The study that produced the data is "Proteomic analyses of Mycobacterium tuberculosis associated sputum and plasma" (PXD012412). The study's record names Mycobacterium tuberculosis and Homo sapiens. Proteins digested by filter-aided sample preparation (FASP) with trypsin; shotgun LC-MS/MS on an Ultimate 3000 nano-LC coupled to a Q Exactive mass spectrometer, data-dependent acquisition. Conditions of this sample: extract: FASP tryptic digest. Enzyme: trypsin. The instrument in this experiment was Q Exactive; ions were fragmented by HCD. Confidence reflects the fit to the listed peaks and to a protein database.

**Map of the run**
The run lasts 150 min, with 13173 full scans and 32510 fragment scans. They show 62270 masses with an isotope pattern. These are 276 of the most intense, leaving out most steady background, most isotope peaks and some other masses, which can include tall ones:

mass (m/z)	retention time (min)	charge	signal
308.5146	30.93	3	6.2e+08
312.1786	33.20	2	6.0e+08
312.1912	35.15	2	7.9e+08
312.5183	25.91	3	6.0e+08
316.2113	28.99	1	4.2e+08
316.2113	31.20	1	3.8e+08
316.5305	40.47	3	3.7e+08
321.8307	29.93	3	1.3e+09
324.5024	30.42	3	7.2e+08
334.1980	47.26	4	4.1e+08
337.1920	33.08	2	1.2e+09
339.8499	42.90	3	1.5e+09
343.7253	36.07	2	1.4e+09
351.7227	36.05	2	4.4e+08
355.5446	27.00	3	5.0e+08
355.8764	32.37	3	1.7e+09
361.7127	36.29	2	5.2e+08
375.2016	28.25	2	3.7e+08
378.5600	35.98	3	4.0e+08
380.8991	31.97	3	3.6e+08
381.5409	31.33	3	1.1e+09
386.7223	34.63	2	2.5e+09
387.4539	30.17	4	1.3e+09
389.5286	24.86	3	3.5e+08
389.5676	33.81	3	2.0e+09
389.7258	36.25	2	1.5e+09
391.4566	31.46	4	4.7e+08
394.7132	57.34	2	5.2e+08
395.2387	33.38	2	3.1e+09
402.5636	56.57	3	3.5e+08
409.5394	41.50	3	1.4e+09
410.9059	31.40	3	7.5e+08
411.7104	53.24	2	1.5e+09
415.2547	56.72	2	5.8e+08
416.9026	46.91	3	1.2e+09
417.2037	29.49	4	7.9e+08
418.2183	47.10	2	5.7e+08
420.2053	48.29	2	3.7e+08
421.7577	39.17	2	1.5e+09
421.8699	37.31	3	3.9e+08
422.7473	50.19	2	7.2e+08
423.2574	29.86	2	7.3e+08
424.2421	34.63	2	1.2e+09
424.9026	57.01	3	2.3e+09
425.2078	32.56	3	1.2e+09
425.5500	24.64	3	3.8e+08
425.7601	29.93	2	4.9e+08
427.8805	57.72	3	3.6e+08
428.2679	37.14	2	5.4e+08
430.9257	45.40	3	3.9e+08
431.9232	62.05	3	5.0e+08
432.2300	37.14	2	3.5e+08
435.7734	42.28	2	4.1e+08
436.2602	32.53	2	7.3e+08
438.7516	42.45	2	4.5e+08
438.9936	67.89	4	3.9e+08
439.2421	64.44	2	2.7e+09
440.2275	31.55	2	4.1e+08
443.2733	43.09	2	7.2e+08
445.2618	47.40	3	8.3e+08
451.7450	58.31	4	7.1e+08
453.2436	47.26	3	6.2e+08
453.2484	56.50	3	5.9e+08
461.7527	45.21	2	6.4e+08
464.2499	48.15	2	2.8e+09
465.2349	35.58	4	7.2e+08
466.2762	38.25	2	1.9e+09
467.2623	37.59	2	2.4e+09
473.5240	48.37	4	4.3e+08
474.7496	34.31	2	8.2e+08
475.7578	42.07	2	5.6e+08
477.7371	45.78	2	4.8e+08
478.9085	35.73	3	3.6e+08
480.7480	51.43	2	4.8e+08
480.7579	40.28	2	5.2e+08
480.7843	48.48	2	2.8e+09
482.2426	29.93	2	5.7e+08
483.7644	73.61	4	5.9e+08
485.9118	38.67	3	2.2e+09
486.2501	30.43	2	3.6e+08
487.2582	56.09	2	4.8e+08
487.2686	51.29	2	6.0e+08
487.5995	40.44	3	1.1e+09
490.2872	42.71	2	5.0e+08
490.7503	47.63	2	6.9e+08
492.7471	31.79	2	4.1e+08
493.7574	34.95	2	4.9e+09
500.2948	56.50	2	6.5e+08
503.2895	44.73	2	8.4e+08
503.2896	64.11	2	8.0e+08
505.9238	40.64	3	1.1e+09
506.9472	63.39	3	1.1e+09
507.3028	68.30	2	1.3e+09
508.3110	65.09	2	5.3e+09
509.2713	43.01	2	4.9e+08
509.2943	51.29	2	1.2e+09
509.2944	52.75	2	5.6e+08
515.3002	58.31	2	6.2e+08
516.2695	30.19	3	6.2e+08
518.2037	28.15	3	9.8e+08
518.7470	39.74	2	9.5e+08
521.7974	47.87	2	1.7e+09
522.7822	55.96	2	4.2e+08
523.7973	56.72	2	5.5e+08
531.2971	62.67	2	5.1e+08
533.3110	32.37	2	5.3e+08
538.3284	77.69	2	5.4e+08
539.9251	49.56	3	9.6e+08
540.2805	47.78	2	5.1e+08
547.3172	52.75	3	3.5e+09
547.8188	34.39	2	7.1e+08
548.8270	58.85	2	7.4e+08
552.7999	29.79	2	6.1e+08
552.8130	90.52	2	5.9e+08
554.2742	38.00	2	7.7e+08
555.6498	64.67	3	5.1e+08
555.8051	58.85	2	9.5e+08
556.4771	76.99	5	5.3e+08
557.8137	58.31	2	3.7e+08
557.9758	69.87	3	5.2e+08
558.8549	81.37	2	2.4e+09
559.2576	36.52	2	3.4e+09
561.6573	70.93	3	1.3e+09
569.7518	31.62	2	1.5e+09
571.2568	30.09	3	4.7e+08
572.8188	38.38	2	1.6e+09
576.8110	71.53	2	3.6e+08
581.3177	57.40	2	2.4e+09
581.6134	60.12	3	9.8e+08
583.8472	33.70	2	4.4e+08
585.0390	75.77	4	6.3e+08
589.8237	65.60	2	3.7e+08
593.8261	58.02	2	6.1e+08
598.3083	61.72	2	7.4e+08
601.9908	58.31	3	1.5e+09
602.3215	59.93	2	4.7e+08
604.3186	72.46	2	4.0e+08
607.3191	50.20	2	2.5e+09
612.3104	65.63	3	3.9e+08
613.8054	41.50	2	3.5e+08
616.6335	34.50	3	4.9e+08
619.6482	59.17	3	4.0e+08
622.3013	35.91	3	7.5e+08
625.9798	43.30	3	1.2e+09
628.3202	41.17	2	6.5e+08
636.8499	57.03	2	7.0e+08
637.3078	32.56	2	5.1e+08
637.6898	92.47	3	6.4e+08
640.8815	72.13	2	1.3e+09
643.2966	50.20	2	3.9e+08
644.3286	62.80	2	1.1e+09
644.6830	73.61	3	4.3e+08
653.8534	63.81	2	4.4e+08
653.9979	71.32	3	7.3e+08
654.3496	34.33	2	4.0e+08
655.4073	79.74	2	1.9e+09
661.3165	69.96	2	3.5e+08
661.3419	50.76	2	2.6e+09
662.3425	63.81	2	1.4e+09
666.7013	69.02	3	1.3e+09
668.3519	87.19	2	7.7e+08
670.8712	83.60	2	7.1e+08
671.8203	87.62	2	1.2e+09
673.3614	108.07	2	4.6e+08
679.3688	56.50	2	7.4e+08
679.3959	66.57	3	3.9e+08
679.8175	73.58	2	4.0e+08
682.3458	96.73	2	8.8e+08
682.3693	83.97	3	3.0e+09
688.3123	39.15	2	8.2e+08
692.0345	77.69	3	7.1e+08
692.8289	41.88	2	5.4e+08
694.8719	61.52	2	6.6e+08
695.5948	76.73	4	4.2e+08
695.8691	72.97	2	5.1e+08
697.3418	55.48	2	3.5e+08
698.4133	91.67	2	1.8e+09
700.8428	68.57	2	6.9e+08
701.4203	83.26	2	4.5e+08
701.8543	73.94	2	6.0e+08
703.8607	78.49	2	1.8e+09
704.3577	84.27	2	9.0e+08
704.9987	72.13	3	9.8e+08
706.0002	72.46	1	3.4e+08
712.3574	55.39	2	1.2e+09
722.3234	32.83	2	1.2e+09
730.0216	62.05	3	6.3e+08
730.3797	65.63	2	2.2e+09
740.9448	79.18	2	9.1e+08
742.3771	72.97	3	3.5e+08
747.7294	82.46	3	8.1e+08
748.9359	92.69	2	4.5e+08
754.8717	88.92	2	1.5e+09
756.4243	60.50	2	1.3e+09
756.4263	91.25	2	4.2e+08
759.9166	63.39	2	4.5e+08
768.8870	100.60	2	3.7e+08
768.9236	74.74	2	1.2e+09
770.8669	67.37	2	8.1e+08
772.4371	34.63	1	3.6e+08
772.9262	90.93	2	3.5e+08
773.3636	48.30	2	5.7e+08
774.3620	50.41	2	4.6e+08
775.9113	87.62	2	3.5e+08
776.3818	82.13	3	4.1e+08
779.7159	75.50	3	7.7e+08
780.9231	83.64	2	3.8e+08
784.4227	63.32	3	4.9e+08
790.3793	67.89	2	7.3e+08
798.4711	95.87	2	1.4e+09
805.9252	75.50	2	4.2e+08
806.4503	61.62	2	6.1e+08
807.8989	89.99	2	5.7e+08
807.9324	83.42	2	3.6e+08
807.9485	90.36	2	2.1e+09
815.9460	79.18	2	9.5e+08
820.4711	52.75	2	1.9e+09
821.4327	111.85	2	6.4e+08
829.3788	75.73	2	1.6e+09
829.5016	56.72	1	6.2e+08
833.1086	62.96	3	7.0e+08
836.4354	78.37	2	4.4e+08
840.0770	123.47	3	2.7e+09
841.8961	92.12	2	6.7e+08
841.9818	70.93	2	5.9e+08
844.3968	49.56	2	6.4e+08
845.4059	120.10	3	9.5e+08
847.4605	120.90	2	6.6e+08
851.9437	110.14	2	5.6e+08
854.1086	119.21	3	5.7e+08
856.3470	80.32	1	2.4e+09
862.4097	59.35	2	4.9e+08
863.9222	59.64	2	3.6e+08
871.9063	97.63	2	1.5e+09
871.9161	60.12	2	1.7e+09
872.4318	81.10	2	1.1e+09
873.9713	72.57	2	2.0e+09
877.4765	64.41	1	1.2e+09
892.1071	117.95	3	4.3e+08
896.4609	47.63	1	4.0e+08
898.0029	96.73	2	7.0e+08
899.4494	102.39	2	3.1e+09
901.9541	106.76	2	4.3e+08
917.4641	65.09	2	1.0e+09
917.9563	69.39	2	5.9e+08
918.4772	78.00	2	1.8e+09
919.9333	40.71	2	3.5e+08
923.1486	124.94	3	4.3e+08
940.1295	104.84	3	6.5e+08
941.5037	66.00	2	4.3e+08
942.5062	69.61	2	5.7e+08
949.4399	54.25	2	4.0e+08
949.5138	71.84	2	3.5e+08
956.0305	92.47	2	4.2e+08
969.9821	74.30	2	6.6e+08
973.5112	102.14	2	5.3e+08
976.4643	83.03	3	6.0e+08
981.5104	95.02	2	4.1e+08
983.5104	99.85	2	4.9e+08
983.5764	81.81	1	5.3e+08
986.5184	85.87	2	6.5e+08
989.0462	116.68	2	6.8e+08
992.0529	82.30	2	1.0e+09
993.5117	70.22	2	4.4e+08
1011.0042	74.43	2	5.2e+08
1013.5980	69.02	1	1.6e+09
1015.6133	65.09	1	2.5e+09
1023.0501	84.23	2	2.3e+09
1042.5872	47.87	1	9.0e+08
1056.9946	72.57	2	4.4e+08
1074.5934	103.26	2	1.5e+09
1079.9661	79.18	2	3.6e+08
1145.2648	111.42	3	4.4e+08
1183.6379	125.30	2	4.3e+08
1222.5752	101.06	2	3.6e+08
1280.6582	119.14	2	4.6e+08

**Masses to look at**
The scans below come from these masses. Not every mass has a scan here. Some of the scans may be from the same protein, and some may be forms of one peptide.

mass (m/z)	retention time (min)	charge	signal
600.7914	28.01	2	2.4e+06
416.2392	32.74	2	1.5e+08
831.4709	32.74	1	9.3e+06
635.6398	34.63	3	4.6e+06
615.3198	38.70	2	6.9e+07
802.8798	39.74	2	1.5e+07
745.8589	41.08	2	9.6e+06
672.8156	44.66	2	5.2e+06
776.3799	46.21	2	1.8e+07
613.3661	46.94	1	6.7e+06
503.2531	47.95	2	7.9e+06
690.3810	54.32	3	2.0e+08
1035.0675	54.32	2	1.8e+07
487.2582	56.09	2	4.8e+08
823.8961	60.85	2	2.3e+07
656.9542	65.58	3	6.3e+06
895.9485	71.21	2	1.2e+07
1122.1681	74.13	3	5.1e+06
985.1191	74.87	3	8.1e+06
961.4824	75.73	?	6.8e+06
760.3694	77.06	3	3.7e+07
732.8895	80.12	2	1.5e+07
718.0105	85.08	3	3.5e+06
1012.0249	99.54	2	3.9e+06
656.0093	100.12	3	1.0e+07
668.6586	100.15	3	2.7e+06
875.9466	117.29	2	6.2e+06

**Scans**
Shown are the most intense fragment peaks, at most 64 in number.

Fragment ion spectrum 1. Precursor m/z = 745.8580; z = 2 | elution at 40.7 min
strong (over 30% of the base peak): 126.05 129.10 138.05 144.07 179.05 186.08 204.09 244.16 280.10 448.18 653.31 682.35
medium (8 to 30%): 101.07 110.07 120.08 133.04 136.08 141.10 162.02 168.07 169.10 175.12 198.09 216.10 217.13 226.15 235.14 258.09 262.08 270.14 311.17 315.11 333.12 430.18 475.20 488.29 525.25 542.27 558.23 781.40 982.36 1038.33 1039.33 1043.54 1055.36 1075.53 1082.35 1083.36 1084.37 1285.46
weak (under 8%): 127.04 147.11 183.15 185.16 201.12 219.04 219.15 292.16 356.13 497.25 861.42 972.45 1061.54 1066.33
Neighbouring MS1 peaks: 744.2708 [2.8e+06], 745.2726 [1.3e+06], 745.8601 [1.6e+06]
Fragment matches: y1 = 179.05 | y2 = 280.10 | y4 = 448.18 | b4 = 488.29 | b9 = 1043.54 | y2-H2O = 262.08 | y3-H2O = 333.12 | y4-H2O = 430.18 | y5-H2O = 558.23 | a2 = 235.14 | internal PAT = 270.14 | internal PC(cam)G = 315.11 | internal PC(cam)GPI = 525.25 | internal PC(cam)GPIQ = 653.31 | immonium Q = 101.07 | immonium C(cam) = 133.04 | immonium Y = 136.08
Best match: VYKPC(cam)GPIQPATC(cam)
Estimated probability: 85%
From: Mucin-5B (MUC5B, Q9HC84)

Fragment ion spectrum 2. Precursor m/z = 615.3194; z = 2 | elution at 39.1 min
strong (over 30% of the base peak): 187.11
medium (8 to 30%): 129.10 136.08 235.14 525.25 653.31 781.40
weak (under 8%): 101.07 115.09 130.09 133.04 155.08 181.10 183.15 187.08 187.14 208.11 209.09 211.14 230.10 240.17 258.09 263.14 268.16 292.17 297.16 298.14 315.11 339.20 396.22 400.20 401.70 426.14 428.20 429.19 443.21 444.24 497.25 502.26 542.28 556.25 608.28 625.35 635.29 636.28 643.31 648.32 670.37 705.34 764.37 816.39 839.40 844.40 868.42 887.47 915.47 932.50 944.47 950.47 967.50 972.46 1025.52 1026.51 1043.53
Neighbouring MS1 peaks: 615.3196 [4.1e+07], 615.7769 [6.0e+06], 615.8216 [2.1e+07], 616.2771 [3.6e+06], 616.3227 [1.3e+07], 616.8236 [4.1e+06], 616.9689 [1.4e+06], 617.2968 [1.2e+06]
Fragment matches: y2 = 187.11 | y8 = 839.40 | y9 = 967.50 | b2 = 263.14 | b5 = 648.32 | b6 = 705.34 | b7 2+ = 401.70 | b8 = 915.47 | b9 = 1043.53 | y3-H2O = 297.16 | y3-NH3 = 298.14 | y9-NH3 = 950.47 | b9-H2O = 1025.52 | b9-NH3 = 1026.51 | a2 = 235.14 | a8 = 887.47 | internal GP = 155.08 | internal PI-CO = 183.15 | internal PI = 211.14 | internal PC(cam)-CO = 230.10 | internal PC(cam) = 258.09 | internal GPI = 268.16 | internal YK = 292.17 | internal PC(cam)G = 315.11 | internal PIQ = 339.20 | internal GPIQ = 396.22 | internal C(cam)GPI = 428.20 | internal KPC(cam)G = 443.21 | internal PC(cam)GPI = 525.25 | internal PC(cam)GPIQ = 653.31 | immonium Q = 101.07 | immonium C(cam) = 133.04 | immonium Y = 136.08
Best match: VYKPC(cam)GPIQPA
Estimated probability: 99%
From: Mucin-5B (MUC5B, Q9HC84)

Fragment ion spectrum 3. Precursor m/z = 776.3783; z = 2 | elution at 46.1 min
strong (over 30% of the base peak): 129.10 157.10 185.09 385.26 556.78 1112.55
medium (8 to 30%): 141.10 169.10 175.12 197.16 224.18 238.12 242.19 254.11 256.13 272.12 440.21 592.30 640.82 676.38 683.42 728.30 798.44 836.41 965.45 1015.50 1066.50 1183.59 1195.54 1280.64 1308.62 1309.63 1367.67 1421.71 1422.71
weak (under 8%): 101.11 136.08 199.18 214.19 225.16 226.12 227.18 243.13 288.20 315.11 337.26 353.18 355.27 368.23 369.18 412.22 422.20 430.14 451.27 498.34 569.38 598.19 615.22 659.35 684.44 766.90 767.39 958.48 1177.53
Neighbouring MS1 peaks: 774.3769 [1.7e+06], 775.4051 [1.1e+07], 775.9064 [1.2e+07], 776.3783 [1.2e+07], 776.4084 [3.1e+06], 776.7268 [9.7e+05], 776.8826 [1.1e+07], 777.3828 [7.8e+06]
Fragment matches: y1 = 175.12 | y2 = 288.20 | y3 = 385.26 | y4 = 498.34 | y5 = 569.38 | y6 = 683.42 | y7 = 798.44 | y8 = 958.48 | y9 = 1015.50 | y10 = 1112.55 | y10 2+ = 556.78 | y11 = 1183.59 | y11 2+ = 592.30 | y12 = 1280.64 | y12 2+ = 640.82 | y13 = 1367.67 | b2 = 185.09 | b3 = 272.12 | b4 = 369.18 | b5 = 440.21 | y3-NH3 = 368.23 | b3-H2O = 254.11 | b5-H2O = 422.20 | a2 = 157.10 | a5 = 412.22 | internal PA-CO = 141.10 | internal PA = 169.10 | internal APG = 226.12 | internal SPA-H2O = 238.12 | internal SPA = 256.13 | internal PGC(cam) = 315.11 | internal PSPA = 353.18 | internal PGC(cam)D = 430.14 | internal PGC(cam)DNA = 615.22
Best match: SPSPAPGC(cam)DNAIPLR
Estimated probability: 99%
From: Mucin-5B (MUC5B, Q9HC84)

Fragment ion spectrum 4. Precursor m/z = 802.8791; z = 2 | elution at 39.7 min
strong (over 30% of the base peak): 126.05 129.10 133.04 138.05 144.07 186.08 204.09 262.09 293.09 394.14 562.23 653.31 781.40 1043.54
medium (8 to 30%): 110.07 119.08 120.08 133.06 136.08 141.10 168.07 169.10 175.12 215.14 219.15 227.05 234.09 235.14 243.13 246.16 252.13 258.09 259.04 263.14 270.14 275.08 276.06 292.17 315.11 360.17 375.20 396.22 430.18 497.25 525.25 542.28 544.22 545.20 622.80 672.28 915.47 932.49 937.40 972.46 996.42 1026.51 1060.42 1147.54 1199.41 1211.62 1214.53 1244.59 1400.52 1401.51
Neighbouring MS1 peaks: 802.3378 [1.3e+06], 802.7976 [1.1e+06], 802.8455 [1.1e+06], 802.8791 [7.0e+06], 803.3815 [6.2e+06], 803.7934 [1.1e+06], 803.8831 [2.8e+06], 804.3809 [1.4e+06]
Relative to scan 1, the neutral mass is about 114.04 Da heavier. The peaks in common include scan 1's b9. Shifted by that mass: scan 1's y1 to 293.09 (y2 here), y2 to 394.14 (y3 here), y4 to 562.23 (y5 here).
Fragment matches: y1 = 133.06 | y2 = 293.09 | y3 = 394.14 | y5 = 562.23 | y11 = 1214.53 | b2 = 263.14 | b8 = 915.47 | b9 = 1043.54 | b11 = 1211.62 | y2-H2O = 275.08 | y2-NH3 = 276.06 | y5-H2O = 544.22 | y5-NH3 = 545.20 | y6-H2O = 672.28 | b9-NH3 = 1026.51 | a2 = 235.14 | internal PAT-H2O = 252.13 | internal PAT = 270.14 | internal PC(cam)G = 315.11 | internal GPIQ = 396.22 | internal PATC(cam) = 430.18 | internal PC(cam)GPI = 525.25 | internal PC(cam)GPIQ = 653.31 | immonium C(cam) = 133.04 | immonium Y = 136.08
Best match: VYKPC(cam)GPIQPATC(cam)N
Estimated probability: 99%
From: Mucin-5B (MUC5B, Q9HC84)

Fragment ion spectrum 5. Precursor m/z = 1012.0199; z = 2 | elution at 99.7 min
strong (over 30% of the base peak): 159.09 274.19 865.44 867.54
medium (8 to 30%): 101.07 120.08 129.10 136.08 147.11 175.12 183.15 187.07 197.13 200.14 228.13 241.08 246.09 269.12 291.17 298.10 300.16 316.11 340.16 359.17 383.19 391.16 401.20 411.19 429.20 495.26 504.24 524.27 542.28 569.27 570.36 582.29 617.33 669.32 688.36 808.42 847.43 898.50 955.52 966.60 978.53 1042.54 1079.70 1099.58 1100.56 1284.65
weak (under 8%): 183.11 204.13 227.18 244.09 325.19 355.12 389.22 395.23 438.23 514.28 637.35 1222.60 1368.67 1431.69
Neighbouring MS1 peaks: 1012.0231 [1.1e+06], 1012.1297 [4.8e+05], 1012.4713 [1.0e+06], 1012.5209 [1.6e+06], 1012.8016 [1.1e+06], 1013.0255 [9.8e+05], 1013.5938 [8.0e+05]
Fragment matches: no ion series assigned
Best match: no peptide assigned

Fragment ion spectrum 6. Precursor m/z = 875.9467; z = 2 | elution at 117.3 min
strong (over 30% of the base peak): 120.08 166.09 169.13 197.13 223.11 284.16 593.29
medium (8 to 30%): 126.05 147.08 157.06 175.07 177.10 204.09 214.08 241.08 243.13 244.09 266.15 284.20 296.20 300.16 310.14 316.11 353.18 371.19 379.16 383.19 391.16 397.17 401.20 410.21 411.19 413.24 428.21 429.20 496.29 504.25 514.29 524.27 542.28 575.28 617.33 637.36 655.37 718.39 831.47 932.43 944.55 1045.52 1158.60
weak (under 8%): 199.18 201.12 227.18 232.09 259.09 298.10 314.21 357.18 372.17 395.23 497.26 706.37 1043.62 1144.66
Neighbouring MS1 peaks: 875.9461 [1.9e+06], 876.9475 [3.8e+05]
Fragment matches: y1 = 166.09 | y2 = 223.11 | y3 = 310.14 | y4 = 397.17 | y6 = 593.29 | y7 = 706.37 | b2 = 259.09 | b3 = 316.11 | b4 = 429.20 | b5 = 542.28 | b6 = 655.37 | b9 = 1045.52 | b10 = 1158.60 | y4-H2O = 379.16 | y6-H2O = 575.28 | y9-NH3 = 932.43 | b2-H2O = 241.08 | b3-H2O = 298.10 | b4-H2O = 411.19 | b5-H2O = 524.27 | b6-H2O = 637.36 | a4 = 401.20 | a5 = 514.29 | internal SS-CO = 147.08 | internal SS-H2O = 157.06 | internal PV-CO = 169.13 | internal SS = 175.07 | internal PV = 197.13 | internal LI-CO = 199.18 | internal SSG-H2O = 214.08 | internal LI = 227.18 | internal SSG = 232.09 | internal DQ = 244.09 | internal PVS-H2O = 266.15 | internal PVS = 284.16 | internal GLI = 284.20 | internal EGL = 300.16 | internal PVSS = 371.19 | internal FDQ = 391.16 | internal PVSSG = 428.21 | internal LFDQ = 504.25 | immonium F = 120.08
Best match: EEGLILFDQIPVSSGF
Estimated probability: 99%
From: Mucin-5B (MUC5B, Q9HC84)

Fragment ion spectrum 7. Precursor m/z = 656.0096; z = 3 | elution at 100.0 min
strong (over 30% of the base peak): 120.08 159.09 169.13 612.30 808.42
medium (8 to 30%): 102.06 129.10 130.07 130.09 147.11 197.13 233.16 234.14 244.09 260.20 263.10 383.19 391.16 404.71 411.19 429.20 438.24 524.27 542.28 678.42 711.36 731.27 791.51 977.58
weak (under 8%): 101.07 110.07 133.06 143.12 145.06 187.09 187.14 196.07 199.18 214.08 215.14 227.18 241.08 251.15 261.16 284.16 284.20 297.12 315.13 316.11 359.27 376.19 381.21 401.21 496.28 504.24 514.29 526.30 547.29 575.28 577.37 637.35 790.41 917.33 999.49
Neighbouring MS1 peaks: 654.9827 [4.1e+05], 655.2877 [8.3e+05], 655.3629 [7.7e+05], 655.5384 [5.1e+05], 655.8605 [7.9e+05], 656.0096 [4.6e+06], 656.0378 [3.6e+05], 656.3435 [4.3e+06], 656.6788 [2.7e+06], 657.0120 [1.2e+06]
Against scan 6, this peptide measures about 215.13 Da heavier. Shared peaks include that scan's b3, b4 and b5. Moved by the same mass: that scan's y1 to 381.21 (y3 here), y2 to 438.24 (y4 here), y4 to 612.30 (y6 here), y6 to 808.42 (y8 here).
Fragment matches: y1 = 147.11 | y2 = 234.14 | y3 = 381.21 | y4 = 438.24 | y6 = 612.30 | y7 = 711.36 | y8 = 808.42 | y8 2+ = 404.71 | b3 = 316.11 | b4 = 429.20 | b5 = 542.28 | y1-H2O = 129.10 | y1-NH3 = 130.09 | y8-H2O = 790.41 | b2-H2O = 241.08 | b4-H2O = 411.19 | b5-H2O = 524.27 | b6-H2O = 637.35 | a1 = 102.06 | a5 = 514.29 | internal PV-CO = 169.13 | internal PV = 197.13 | internal LI-CO = 199.18 | internal LI = 227.18 | internal LF-CO = 233.16 | internal DQ = 244.09 | internal LF = 261.16 | internal FD = 263.10 | internal PVS = 284.16 | internal GLI = 284.20 | internal LFD = 376.19 | internal FDQ = 391.16 | internal LFDQ = 504.24 | internal PVSSGF = 575.28 | immonium Q = 101.07 | immonium F = 120.08
Best match: EEGLILFDQIPVSSGFSK
Estimated probability: 99%
From: Mucin-5B (MUC5B, Q9HC84)
Likely also present: GSSTWLTAFVLK, charge 2, m/z 655.36; its peaks: b2 = 145.06 | y2 = 260.20 | y3 = 359.27 | y5 = 577.37 | y6 = 678.42 | y7 = 791.51 | y8 = 977.58

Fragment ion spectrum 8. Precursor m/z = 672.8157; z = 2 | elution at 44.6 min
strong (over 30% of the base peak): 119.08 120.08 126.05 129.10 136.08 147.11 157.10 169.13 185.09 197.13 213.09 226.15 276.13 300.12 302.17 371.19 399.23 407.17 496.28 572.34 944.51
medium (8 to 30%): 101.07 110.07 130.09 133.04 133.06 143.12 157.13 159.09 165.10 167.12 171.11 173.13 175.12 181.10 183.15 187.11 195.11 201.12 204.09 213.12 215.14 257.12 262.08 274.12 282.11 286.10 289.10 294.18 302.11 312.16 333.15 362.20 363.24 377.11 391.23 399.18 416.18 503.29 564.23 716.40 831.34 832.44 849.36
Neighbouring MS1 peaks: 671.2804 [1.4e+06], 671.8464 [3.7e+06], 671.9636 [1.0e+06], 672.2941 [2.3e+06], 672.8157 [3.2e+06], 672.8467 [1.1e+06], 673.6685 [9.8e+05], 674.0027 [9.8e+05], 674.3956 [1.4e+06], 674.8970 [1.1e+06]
Fragment matches: y3 = 302.17 | y4 = 399.23 | y5 = 496.28 | b2 = 276.13 | b3 = 333.15 | b5 = 564.23 | b8 = 849.36 | y2-H2O = 187.11 | b8-H2O = 831.34 | internal QGA = 257.12 | internal GAC(cam) = 289.10 | internal PPV = 294.18 | internal PPPV = 391.23 | immonium Q = 101.07 | immonium F = 120.08 | immonium C(cam) = 133.04
Best match: FQGAC(cam)PTSPPPVS
Estimated probability: 99%
From: Mucin-5B (MUC5B, Q9HC84)

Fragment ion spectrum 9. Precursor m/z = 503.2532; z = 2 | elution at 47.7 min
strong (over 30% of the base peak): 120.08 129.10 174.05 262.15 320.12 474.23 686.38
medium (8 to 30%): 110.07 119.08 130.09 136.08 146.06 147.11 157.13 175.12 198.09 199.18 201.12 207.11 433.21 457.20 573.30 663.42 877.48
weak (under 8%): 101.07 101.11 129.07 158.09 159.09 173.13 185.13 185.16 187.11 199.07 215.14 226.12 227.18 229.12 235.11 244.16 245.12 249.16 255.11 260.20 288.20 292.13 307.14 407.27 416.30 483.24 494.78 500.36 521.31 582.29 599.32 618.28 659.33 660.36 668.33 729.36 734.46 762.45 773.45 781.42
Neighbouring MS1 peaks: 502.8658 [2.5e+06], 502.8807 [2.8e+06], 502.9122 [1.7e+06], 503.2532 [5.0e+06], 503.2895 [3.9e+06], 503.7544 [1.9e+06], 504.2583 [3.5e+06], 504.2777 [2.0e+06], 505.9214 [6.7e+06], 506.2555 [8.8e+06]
Fragment matches: y1 = 175.12 | y2 = 262.15 | y4 = 474.23 | y5 = 573.30 | y6 = 686.38 | b2 = 320.12 | b3 = 433.21 | y1-NH3 = 158.09 | y2-NH3 = 245.12 | y4-NH3 = 457.20 | a2 = 292.13 | immonium W = 159.09
Best match: TW(diox)LVPDSR
Estimated probability: 90%
From: Mucin-5B (MUC5B, Q9HC84)

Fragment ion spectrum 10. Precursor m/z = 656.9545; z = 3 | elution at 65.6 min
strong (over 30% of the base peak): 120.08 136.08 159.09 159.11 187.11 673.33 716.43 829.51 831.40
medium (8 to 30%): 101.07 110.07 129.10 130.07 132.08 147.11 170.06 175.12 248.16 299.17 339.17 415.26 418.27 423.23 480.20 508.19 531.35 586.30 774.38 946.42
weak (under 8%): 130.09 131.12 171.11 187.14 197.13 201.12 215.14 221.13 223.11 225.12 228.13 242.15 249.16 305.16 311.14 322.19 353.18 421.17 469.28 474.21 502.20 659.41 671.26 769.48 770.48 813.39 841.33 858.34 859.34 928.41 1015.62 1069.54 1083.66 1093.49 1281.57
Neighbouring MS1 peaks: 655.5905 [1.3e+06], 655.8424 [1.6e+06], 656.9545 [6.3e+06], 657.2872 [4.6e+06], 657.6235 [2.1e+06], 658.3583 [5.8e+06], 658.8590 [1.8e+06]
Fragment matches: y1 = 175.12 | y2 = 322.19 | y3 = 423.23 | y4 = 586.30 | y5 = 673.33 | y6 = 774.38 | y7 = 831.40 | y8 = 946.42 | y9 = 1093.49 | y11 = 1281.57 | y2-NH3 = 305.16 | y7-H2O = 813.39 | y8-H2O = 928.41 | b8-H2O = 858.34 | immonium H = 110.07 | immonium F = 120.08 | immonium Y = 136.08 | immonium W = 159.09
Best match: WGGSHYSTFDGTSYTFR
Estimated probability: 99%
From: Mucin-5B (MUC5B, Q9HC84)

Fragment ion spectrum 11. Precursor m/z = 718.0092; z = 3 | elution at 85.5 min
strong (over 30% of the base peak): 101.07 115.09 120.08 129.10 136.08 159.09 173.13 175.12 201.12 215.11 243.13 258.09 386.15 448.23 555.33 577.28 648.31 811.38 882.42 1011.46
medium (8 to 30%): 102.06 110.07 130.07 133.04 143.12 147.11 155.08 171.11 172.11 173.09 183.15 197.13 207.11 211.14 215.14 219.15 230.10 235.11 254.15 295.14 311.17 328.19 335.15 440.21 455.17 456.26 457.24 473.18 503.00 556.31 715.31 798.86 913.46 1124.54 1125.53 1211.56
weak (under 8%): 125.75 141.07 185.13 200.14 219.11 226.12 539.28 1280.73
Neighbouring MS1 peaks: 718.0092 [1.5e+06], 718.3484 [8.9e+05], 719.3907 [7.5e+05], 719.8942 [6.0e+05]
Fragment matches: y1 = 175.12 | y2 = 335.15 | y3 = 448.23 | y4 = 577.28 | y5 = 648.31 | y6 = 811.38 | y7 = 882.42 | y8 = 1011.46 | y9 = 1124.54 | y10 = 1211.56 | y13 2+ = 798.86 | b2 = 215.11 | b3 = 328.19 | b4 = 457.24 | b5 = 556.31 | b3-NH3 = 311.17 | b4-NH3 = 440.21 | b5-NH3 = 539.28 | internal PC(cam)Q = 386.15 | internal PC(cam)QS = 473.18 | internal PC(cam)QSLE = 715.31 | immonium Q = 101.07 | immonium E = 102.06 | immonium C(cam) = 133.04 | immonium Y = 136.08
Best match: GR(cit)LEVPC(cam)QSLEAYAELC(cam)R
Estimated probability: 90%
From: Mucin-5B (MUC5B, Q9HC84)

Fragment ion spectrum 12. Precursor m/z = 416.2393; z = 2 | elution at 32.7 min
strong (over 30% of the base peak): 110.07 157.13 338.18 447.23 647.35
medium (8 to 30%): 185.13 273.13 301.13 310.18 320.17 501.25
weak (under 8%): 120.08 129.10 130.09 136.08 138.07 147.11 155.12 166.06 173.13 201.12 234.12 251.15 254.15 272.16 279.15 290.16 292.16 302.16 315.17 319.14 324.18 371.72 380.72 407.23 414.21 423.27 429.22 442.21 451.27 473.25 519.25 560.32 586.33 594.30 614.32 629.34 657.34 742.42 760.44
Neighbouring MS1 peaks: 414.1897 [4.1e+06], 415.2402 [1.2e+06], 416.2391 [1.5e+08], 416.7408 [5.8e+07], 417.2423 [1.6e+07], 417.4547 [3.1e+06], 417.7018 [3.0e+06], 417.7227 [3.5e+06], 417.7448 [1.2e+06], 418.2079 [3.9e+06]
Fragment matches: y1 = 147.11 | y2 = 310.18 | y3 = 447.23 | y4 = 560.32 | y5 = 647.35 | y5 2+ = 324.18 | y6 = 760.44 | y6 2+ = 380.72 | b2 = 185.13 | b3 = 272.16 | y1-H2O = 129.10 | y1-NH3 = 130.09 | y2-H2O = 292.16 | y3-H2O = 429.22 | y5-H2O = 629.34 | y5-H2O 2+ = 315.17 | y6-H2O = 742.42 | y6-H2O 2+ = 371.72 | b3-H2O = 254.15 | a2 = 157.13 | precursor-H2O 2+ = 407.23 | internal LS-CO = 173.13 | internal LS = 201.12 | internal IH = 251.15 | internal HY-CO = 273.13 | internal HY = 301.13 | internal SIH-H2O = 320.17 | internal SIH = 338.18 | internal IHY = 414.21 | internal LSIH = 451.27 | internal SIHY = 501.25 | immonium H = 110.07 | immonium Y = 136.08
Best match: ALSIHYK
Estimated probability: 99%
From: Mucin-5B (MUC5B, Q9HC84)

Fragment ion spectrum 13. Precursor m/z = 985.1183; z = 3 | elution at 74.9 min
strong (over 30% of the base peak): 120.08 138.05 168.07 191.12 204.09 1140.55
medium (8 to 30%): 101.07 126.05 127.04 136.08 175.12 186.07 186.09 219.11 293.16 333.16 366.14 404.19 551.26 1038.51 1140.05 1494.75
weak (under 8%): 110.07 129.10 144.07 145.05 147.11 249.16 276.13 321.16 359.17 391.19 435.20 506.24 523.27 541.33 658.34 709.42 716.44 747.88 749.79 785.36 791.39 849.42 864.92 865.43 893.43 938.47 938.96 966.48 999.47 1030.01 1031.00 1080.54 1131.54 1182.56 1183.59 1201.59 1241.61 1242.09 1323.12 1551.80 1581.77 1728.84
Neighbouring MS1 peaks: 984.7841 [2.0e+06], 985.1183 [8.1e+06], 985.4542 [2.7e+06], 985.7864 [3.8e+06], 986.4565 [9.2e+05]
Fragment matches: y1 = 175.12 | y3 = 391.19 | b2 = 219.11 | b3 = 276.13 | b4 = 404.19 | b5 = 551.26 | b7 = 785.36 | a2 = 191.12 | a5 = 523.27 | HexNAc fragment oxonium = 138.05 | HexNAc fragment oxonium = 144.07 | HexNAc-2H2O oxonium = 168.07 | HexNAc-H2O oxonium = 186.07 | HexNAc oxonium = 204.09 | HexHexNAc oxonium = 366.14 | Y0 2+ = 1038.51 | Y1 2+ = 1140.05 | internal GQ = 186.09 | internal FGQ = 333.16 | immonium Q = 101.07 | immonium F = 120.08 | immonium Y = 136.08 | Y1 2+ iso1 = 1140.55
Best match: AFGQFFSPGEVIYNKTDR, glycosylated (about 876 Da of glycan, composition uncertain), taking the precursor as the M+1 isotope peak
Estimated probability: 90%
From: Mucin-5B (MUC5B, Q9HC84)

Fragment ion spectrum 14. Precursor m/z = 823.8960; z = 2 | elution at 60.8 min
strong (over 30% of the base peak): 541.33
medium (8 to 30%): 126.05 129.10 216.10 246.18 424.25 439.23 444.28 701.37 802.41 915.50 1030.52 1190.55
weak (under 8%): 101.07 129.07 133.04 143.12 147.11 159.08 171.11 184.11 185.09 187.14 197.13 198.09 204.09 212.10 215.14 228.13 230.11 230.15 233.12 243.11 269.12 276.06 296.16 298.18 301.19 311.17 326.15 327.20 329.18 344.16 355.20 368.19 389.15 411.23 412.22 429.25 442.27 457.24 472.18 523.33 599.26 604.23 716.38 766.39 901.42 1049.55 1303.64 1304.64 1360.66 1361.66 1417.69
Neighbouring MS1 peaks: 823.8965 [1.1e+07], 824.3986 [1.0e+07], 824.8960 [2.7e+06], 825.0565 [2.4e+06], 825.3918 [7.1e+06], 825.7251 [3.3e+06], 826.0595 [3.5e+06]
Fragment matches: y2 = 246.18 | y4 = 444.28 | y5 = 541.33 | y6 = 701.37 | y7 = 802.41 | y8 = 915.50 | y9 = 1030.52 | y10 = 1190.55 | y11 = 1303.64 | y12 = 1360.66 | y13 = 1417.69 | b2 = 129.07 | b3 = 230.11 | b5 = 344.16 | b6 = 457.24 | y5-H2O = 523.33 | b3-H2O = 212.10 | b4-H2O = 269.12 | b5-H2O = 326.15 | b6-H2O = 439.23 | b7-H2O = 599.26 | a2 = 101.07 | a6 = 429.25 | internal GL-CO = 143.12 | internal TG = 159.08 | internal GL = 171.11 | internal LT-CO = 187.14 | internal LT-H2O = 197.13 | internal TGG-H2O = 198.09 | internal LT = 215.14 | internal TGG = 216.10 | internal GGL = 228.13 | internal TK = 230.15 | internal C(cam)D = 276.06 | internal PPT = 296.16 | internal PTK = 327.20 | internal TGGL = 329.18 | internal LC(cam)D = 389.15 | internal PPTK = 424.25 | immonium C(cam) = 133.04 | y11 iso1 = 1304.64 | y12 iso1 = 1361.66
Best match: GATGGLC(cam)DLTC(cam)PPTKV
Estimated probability: 99%
From: Mucin-5B (MUC5B, Q9HC84)

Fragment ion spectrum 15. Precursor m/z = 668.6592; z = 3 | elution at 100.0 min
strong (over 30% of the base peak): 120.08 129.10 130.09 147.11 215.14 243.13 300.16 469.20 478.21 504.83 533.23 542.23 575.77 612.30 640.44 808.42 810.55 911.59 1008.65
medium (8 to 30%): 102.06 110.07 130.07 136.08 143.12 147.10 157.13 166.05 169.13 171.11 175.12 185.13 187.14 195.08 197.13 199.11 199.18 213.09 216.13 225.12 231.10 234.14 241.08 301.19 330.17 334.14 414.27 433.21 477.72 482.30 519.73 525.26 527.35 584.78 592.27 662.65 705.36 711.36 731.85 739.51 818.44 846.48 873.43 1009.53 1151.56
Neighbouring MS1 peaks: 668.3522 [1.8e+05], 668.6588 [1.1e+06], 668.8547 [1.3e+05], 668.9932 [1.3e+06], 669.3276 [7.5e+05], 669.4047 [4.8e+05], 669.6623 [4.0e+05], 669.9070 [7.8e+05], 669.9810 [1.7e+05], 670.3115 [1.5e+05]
Fragment matches: y1 = 147.11 | y2 = 234.14 | y5 = 525.26 | y6 = 612.30 | y7 = 711.36 | y8 = 808.42 | y13 2+ = 731.85 | y16 2+ = 873.43 | y1-H2O = 129.10 | y1-NH3 = 130.09 | y2-H2O = 216.13 | b2-H2O = 241.08 | a1 = 102.06 | a2 = 231.10 | precursor-H2O 3+ = 662.65 | internal EGL = 300.16 | immonium F = 120.08
Best match: EEGLILFDQIPVSSGFSK and a calcium ion in place of two protons (+37.947 Da), position not fixed by the fragments
Estimated probability: 40%
From: Mucin-5B (MUC5B, Q9HC84), if the peptide is right

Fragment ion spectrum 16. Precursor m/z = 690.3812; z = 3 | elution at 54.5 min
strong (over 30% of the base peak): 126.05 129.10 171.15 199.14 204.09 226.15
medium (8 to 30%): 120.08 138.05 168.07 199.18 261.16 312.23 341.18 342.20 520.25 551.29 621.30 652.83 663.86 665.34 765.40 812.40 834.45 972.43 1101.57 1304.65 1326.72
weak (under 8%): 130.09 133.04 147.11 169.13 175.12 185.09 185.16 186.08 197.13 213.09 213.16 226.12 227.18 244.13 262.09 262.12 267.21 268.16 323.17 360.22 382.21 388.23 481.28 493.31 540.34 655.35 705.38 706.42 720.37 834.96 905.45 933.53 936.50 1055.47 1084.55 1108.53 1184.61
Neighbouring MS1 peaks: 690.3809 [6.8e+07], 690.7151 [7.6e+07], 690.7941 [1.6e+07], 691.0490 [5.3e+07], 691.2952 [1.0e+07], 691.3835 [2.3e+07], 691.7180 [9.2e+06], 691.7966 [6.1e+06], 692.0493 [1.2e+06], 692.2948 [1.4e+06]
Fragment matches: y1 = 147.11 | y2 = 261.16 | y3 = 360.22 | y4 = 520.25 | y5 = 621.30 | y6 = 720.37 | y8 = 1108.53 | y10 = 1304.65 | y10 2+ = 652.83 | y12 2+ = 765.40 | b2 = 199.14 | b3 = 312.23 | b5 = 540.34 | y1-H2O = 129.10 | y1-NH3 = 130.09 | y2-NH3 = 244.13 | a2 = 171.15 | internal PVA = 268.16 | internal DPK = 341.18 | internal LLD = 342.20 | internal PKPVA = 493.31 | immonium C(cam) = 133.04
Best match: VVLLDPKPVAN(hexnac)VTC(cam)VNK
Estimated probability: 45%
From: Mucin-5B (MUC5B, Q9HC84), if the peptide is right

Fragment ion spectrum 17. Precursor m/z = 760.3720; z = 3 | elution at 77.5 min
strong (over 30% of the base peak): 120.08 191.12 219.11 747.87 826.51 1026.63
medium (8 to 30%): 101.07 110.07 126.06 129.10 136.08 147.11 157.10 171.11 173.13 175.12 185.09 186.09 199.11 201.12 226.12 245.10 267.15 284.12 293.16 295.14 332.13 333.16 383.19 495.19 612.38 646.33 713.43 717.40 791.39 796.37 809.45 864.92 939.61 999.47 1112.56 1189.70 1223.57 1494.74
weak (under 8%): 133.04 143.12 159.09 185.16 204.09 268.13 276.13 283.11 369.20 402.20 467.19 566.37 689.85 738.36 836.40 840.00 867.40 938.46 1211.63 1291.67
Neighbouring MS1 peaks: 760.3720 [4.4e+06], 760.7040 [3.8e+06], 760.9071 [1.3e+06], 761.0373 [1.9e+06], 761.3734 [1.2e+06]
Fragment matches: y1 = 175.12 | y5 = 836.40 | y6 = 999.47 | y7 = 1112.56 | y8 = 1211.63 | y11 = 1494.74 | y11 2+ = 747.87 | y12 2+ = 791.39 | y13 2+ = 864.92 | y14 2+ = 938.46 | b2 = 219.11 | b3 = 276.13 | a2 = 191.12 | internal PGE = 284.12 | internal FGQ = 333.16 | internal PGEV = 383.19 | immonium Q = 101.07 | immonium F = 120.08 | immonium Y = 136.08
Best match: AFGQFFSPGEVIYN(hexnac)KTDR
Estimated probability: 75%
Close rivals: AFGQFFSPGEVIYNKT(hexnac)DR, 10%
The site of the modification is ambiguous.
From: Mucin-5B (MUC5B, Q9HC84)

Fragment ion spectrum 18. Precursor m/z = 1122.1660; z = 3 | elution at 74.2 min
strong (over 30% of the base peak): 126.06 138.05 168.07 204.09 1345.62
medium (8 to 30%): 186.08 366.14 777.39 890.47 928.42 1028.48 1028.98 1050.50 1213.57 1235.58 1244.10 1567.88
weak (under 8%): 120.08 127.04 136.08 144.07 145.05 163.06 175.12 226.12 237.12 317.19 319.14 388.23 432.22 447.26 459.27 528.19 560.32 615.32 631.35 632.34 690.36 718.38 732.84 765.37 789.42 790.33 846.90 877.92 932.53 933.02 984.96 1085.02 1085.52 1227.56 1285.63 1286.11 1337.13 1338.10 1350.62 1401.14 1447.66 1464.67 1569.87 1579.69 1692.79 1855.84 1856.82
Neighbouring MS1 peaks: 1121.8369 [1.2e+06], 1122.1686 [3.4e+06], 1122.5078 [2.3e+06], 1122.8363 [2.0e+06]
Fragment matches: y1 = 175.12 | y3 = 317.19 | y4 = 388.23 | y5 = 459.27 | y6 = 560.32 | y7 = 631.35 | y8 = 718.38 | y9 = 789.42 | y10 = 890.47 | y11 = 1050.50 | y12 = 1213.57 | y13 = 1350.62 | y14 = 1464.67 | y14 2+ = 732.84 | y15 = 1579.69 | y16 = 1692.79 | y16 2+ = 846.90 | y17 = 1855.84 | y17 2+ = 928.42 | y18 2+ = 984.96 | y19 2+ = 1028.48 | y20 2+ = 1085.02 | b3 = 319.14 | b4 = 432.22 | b6 = 632.34 | b16 = 1856.82 | y14-NH3 = 1447.66 | b6-NH3 = 615.32 | b7-H2O = 777.39 | HexNAc fragment oxonium = 138.05 | HexNAc fragment oxonium = 144.07 | HexNAc-2H2O oxonium = 168.07 | HexNAc-H2O oxonium = 186.08 | HexNAc oxonium = 204.09 | HexHexNAc oxonium = 366.14 | Hex2HexNAc oxonium = 528.19 | Y0 2+ = 1244.10 | Y1 2+ = 1345.62 | immonium F = 120.08 | immonium Y = 136.08 | y19 2+ iso1 = 1028.98 | y20 2+ iso1 = 1085.52
Best match: FGNLSLYLDNHYC(cam)TASATAAAAR, glycosylated (about 876 Da of glycan, composition uncertain), taking the precursor as the M+1 isotope peak
Estimated probability: 90%
From: Mucin-5B (MUC5B, Q9HC84)

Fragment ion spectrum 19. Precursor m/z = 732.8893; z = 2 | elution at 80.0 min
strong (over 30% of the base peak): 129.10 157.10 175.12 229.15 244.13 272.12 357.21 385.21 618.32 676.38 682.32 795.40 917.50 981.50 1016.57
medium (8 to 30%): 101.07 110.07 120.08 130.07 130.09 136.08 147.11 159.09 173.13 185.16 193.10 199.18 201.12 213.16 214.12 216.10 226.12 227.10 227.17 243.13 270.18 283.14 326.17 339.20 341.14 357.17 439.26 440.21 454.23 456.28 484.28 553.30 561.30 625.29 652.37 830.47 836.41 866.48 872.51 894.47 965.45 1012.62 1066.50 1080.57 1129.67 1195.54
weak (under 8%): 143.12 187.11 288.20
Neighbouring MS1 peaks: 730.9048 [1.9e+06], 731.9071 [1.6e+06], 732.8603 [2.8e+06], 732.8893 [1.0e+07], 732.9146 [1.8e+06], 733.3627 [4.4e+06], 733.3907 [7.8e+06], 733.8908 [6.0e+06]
Fragment matches: y1 = 175.12 | y5 = 625.29 | y6 = 682.32 | y7 = 795.40 | y8 = 894.47 | y9 = 981.50 | y10 = 1080.57 | b3 = 272.12 | b4 = 385.21 | b5 = 484.28 | y5-CH4SO = 561.30 | y6-CH4SO = 618.32 | y8-CH4SO = 830.47 | y9-CH4SO = 917.50 | y10-CH4SO = 1016.57 | b6-H2O = 553.30 | b7-H2O = 652.37 | a3 = 244.13 | a4 = 357.21 | a5 = 456.28 | internal GVL = 270.18
Best match: N(deam)GVLVSVLGTTTM(ox)R
Estimated probability: 98%
From: Mucin-5B (MUC5B, Q9HC84)

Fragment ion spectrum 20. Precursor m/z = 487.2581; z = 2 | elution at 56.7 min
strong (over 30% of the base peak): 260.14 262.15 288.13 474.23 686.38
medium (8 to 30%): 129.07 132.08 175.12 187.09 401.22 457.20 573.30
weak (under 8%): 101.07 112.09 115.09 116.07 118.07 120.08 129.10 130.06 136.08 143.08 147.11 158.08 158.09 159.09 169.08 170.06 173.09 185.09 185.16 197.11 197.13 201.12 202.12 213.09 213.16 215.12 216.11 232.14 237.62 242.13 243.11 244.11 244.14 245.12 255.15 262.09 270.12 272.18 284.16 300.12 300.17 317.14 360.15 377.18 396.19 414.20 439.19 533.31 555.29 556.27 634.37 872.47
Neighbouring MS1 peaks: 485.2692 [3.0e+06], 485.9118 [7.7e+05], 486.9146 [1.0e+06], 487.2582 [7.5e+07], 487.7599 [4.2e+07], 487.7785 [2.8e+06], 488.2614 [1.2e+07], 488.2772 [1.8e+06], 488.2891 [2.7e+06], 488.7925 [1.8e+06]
Relative to scan 9, the neutral mass is about 31.99 Da lighter. The peaks in common include scan 9's y1, y2, y4, y5 and y6. Shifted by that mass: that scan's b2 to 288.13, b3 to 401.22.
Fragment matches: y1 = 175.12 | y2 = 262.15 | y3 = 377.18 | y4 = 474.23 | y4 2+ = 237.62 | y5 = 573.30 | y6 = 686.38 | y7 = 872.47 | b2 = 288.13 | b3 = 401.22 | y1-NH3 = 158.09 | y2-H2O = 244.14 | y2-NH3 = 245.12 | y3-NH3 = 360.15 | y4-NH3 = 457.20 | y5-NH3 = 556.27 | b2-H2O = 270.12 | a2 = 260.14 | internal PD-CO = 185.09 | internal LV-CO = 185.16 | internal VP = 197.13 | internal PD = 213.09 | internal LV = 213.16 | internal WL-CO = 272.18 | internal PDS = 300.12 | internal WL = 300.17 | immonium R-NH3 = 112.09 | immonium W = 159.09
Best match: TWLVPDSR
Estimated probability: 99%
From: Mucin-5B (MUC5B, Q9HC84)

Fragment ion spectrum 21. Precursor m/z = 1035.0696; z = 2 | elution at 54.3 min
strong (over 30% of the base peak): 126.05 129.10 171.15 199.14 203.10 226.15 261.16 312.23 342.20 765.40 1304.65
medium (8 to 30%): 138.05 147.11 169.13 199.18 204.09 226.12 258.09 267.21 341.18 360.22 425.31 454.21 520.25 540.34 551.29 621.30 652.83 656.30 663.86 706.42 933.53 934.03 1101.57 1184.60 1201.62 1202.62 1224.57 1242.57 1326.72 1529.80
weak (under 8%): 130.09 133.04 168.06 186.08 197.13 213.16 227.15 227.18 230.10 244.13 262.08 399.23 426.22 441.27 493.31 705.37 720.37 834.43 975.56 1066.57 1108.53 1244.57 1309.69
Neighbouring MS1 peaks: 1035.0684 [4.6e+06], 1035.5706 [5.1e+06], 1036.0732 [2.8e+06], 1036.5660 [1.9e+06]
Fragment matches: no ion series assigned
Best match: no reliable match

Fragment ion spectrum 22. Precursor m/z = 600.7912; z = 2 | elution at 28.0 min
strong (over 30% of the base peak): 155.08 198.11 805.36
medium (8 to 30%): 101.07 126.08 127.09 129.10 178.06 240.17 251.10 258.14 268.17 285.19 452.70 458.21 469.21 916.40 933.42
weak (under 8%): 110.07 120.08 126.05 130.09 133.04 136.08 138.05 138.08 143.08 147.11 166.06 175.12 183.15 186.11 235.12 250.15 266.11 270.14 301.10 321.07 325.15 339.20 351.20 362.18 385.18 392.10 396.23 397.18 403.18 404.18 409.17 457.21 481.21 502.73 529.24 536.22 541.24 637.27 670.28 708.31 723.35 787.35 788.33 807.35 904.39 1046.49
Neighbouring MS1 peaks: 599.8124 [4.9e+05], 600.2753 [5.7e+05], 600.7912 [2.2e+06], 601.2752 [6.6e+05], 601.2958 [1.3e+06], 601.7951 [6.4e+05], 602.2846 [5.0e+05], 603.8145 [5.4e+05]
Fragment matches: y1 = 175.12 | y4 = 536.22 | y5 = 637.27 | y6 = 708.31 | y7 = 805.36 | y7 2+ = 403.18 | y8 = 933.42 | b2 = 155.08 | b3 = 268.17 | b4 = 396.23 | y7-H2O = 787.35 | y7-NH3 = 788.33 | y8-NH3 = 916.40 | y8-H2O 2+ = 458.21 | b3-H2O = 250.15 | a2 = 127.09 | a3 = 240.17 | internal PAT = 270.14 | internal PIQ = 339.20 | immonium Q = 101.07 | immonium C(cam) = 133.04
Best match: GPIQPATC(cam)NSR
Estimated probability: 99%
From: Mucin-5B (MUC5B, Q9HC84)

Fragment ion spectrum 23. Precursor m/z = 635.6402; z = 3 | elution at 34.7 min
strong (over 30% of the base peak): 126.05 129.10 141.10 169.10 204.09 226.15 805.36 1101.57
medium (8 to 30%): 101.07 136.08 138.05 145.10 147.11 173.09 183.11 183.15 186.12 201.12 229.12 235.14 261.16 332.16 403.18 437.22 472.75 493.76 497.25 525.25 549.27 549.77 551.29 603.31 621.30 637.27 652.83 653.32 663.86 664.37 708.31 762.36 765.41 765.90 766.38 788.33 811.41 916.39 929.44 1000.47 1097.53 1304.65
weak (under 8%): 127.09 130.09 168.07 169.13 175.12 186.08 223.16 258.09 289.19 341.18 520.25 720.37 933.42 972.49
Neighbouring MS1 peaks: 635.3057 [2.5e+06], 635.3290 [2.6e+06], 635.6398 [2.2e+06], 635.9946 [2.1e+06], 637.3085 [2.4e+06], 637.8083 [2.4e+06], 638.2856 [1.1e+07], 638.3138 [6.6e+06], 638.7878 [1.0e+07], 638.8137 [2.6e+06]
Fragment matches: y1 = 175.12 | y5 = 637.27 | y6 = 708.31 | y7 = 805.36 | y7 2+ = 403.18 | y8 = 933.42 | b6 = 762.36 | b8 = 972.49 | y7-NH3 = 788.33 | y8-NH3 = 916.39 | a2 = 235.14 | internal PC(cam)GPI = 525.25 | immonium Q = 101.07 | immonium Y = 136.08
Best match: VYK(cam)PC(cam)GPIQPATC(cam)NSR
Estimated probability: 25%
Close rivals: (cam)-VYKPC(cam)GPIQPATC(cam)NSR, 10%
The site of the modification is ambiguous.
From: Mucin-5B (MUC5B, Q9HC84), if the peptide is right

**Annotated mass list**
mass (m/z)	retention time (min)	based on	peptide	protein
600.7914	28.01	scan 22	GPIQPATC(cam)NSR	MUC5B
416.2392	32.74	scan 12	ALSIHYK	MUC5B
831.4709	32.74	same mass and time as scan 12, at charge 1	ALSIHYK	MUC5B
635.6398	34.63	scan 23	VYK(cam)PC(cam)GPIQPATC(cam)NSR (only a guess)	MUC5B, if the peptide is right
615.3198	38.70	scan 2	VYKPC(cam)GPIQPA	MUC5B
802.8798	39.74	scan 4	VYKPC(cam)GPIQPATC(cam)N	MUC5B
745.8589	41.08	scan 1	VYKPC(cam)GPIQPATC(cam)	MUC5B
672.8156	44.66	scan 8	FQGAC(cam)PTSPPPVS	MUC5B
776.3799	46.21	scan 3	SPSPAPGC(cam)DNAIPLR	MUC5B
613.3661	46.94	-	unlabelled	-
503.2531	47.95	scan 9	TW(diox)LVPDSR	MUC5B
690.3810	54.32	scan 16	VVLLDPKPVAN(hexnac)VTC(cam)VNK (only a guess)	MUC5B, if the peptide is right
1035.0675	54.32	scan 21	unlabelled	-
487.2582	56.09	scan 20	TWLVPDSR	MUC5B
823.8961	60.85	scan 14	GATGGLC(cam)DLTC(cam)PPTKV	MUC5B
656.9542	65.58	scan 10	WGGSHYSTFDGTSYTFR	MUC5B
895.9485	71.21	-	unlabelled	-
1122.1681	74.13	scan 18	FGNLSLYLDNHYC(cam)TASATAAAAR with an N-glycan of about 876 Da, composition not settled, taking the precursor as the M+1 isotope peak	MUC5B
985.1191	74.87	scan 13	AFGQFFSPGEVIYNKTDR plus an N-glycan near 876 Da; its composition is open, taking the precursor as the M+1 isotope peak	MUC5B
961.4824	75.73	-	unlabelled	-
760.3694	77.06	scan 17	AFGQFFSPGEVIYN(hexnac)KTDR (site uncertain)	MUC5B
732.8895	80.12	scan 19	N(deam)GVLVSVLGTTTM(ox)R	MUC5B
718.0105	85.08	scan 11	GR(cit)LEVPC(cam)QSLEAYAELC(cam)R	MUC5B
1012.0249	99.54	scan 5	unlabelled	-
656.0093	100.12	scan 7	EEGLILFDQIPVSSGFSK	MUC5B
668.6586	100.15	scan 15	EEGLILFDQIPVSSGFSK, carrying a calcium ion in place of two protons (+37.947 Da) at an undetermined site (only a guess)	MUC5B, if the peptide is right
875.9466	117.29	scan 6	EEGLILFDQIPVSSGF	MUC5B

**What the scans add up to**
- Scans 1, 2, 3, 4, 6, 7, 8, 9, 10, 11, 12, 13, 14, 17, 18, 19, 20 and 22: 16 peptides of Mucin-5B (MUC5B, Q9HC84). These scans cover residues 4947-4964, 4982-4994, 5000-5014, 5078-5094, 5109-5131, 5135-5141, 5156-5187, 5249-5256, 5322-5339 and 5349-5379 of its 5762 residues. Scans 15, 16 and 23 may belong here too.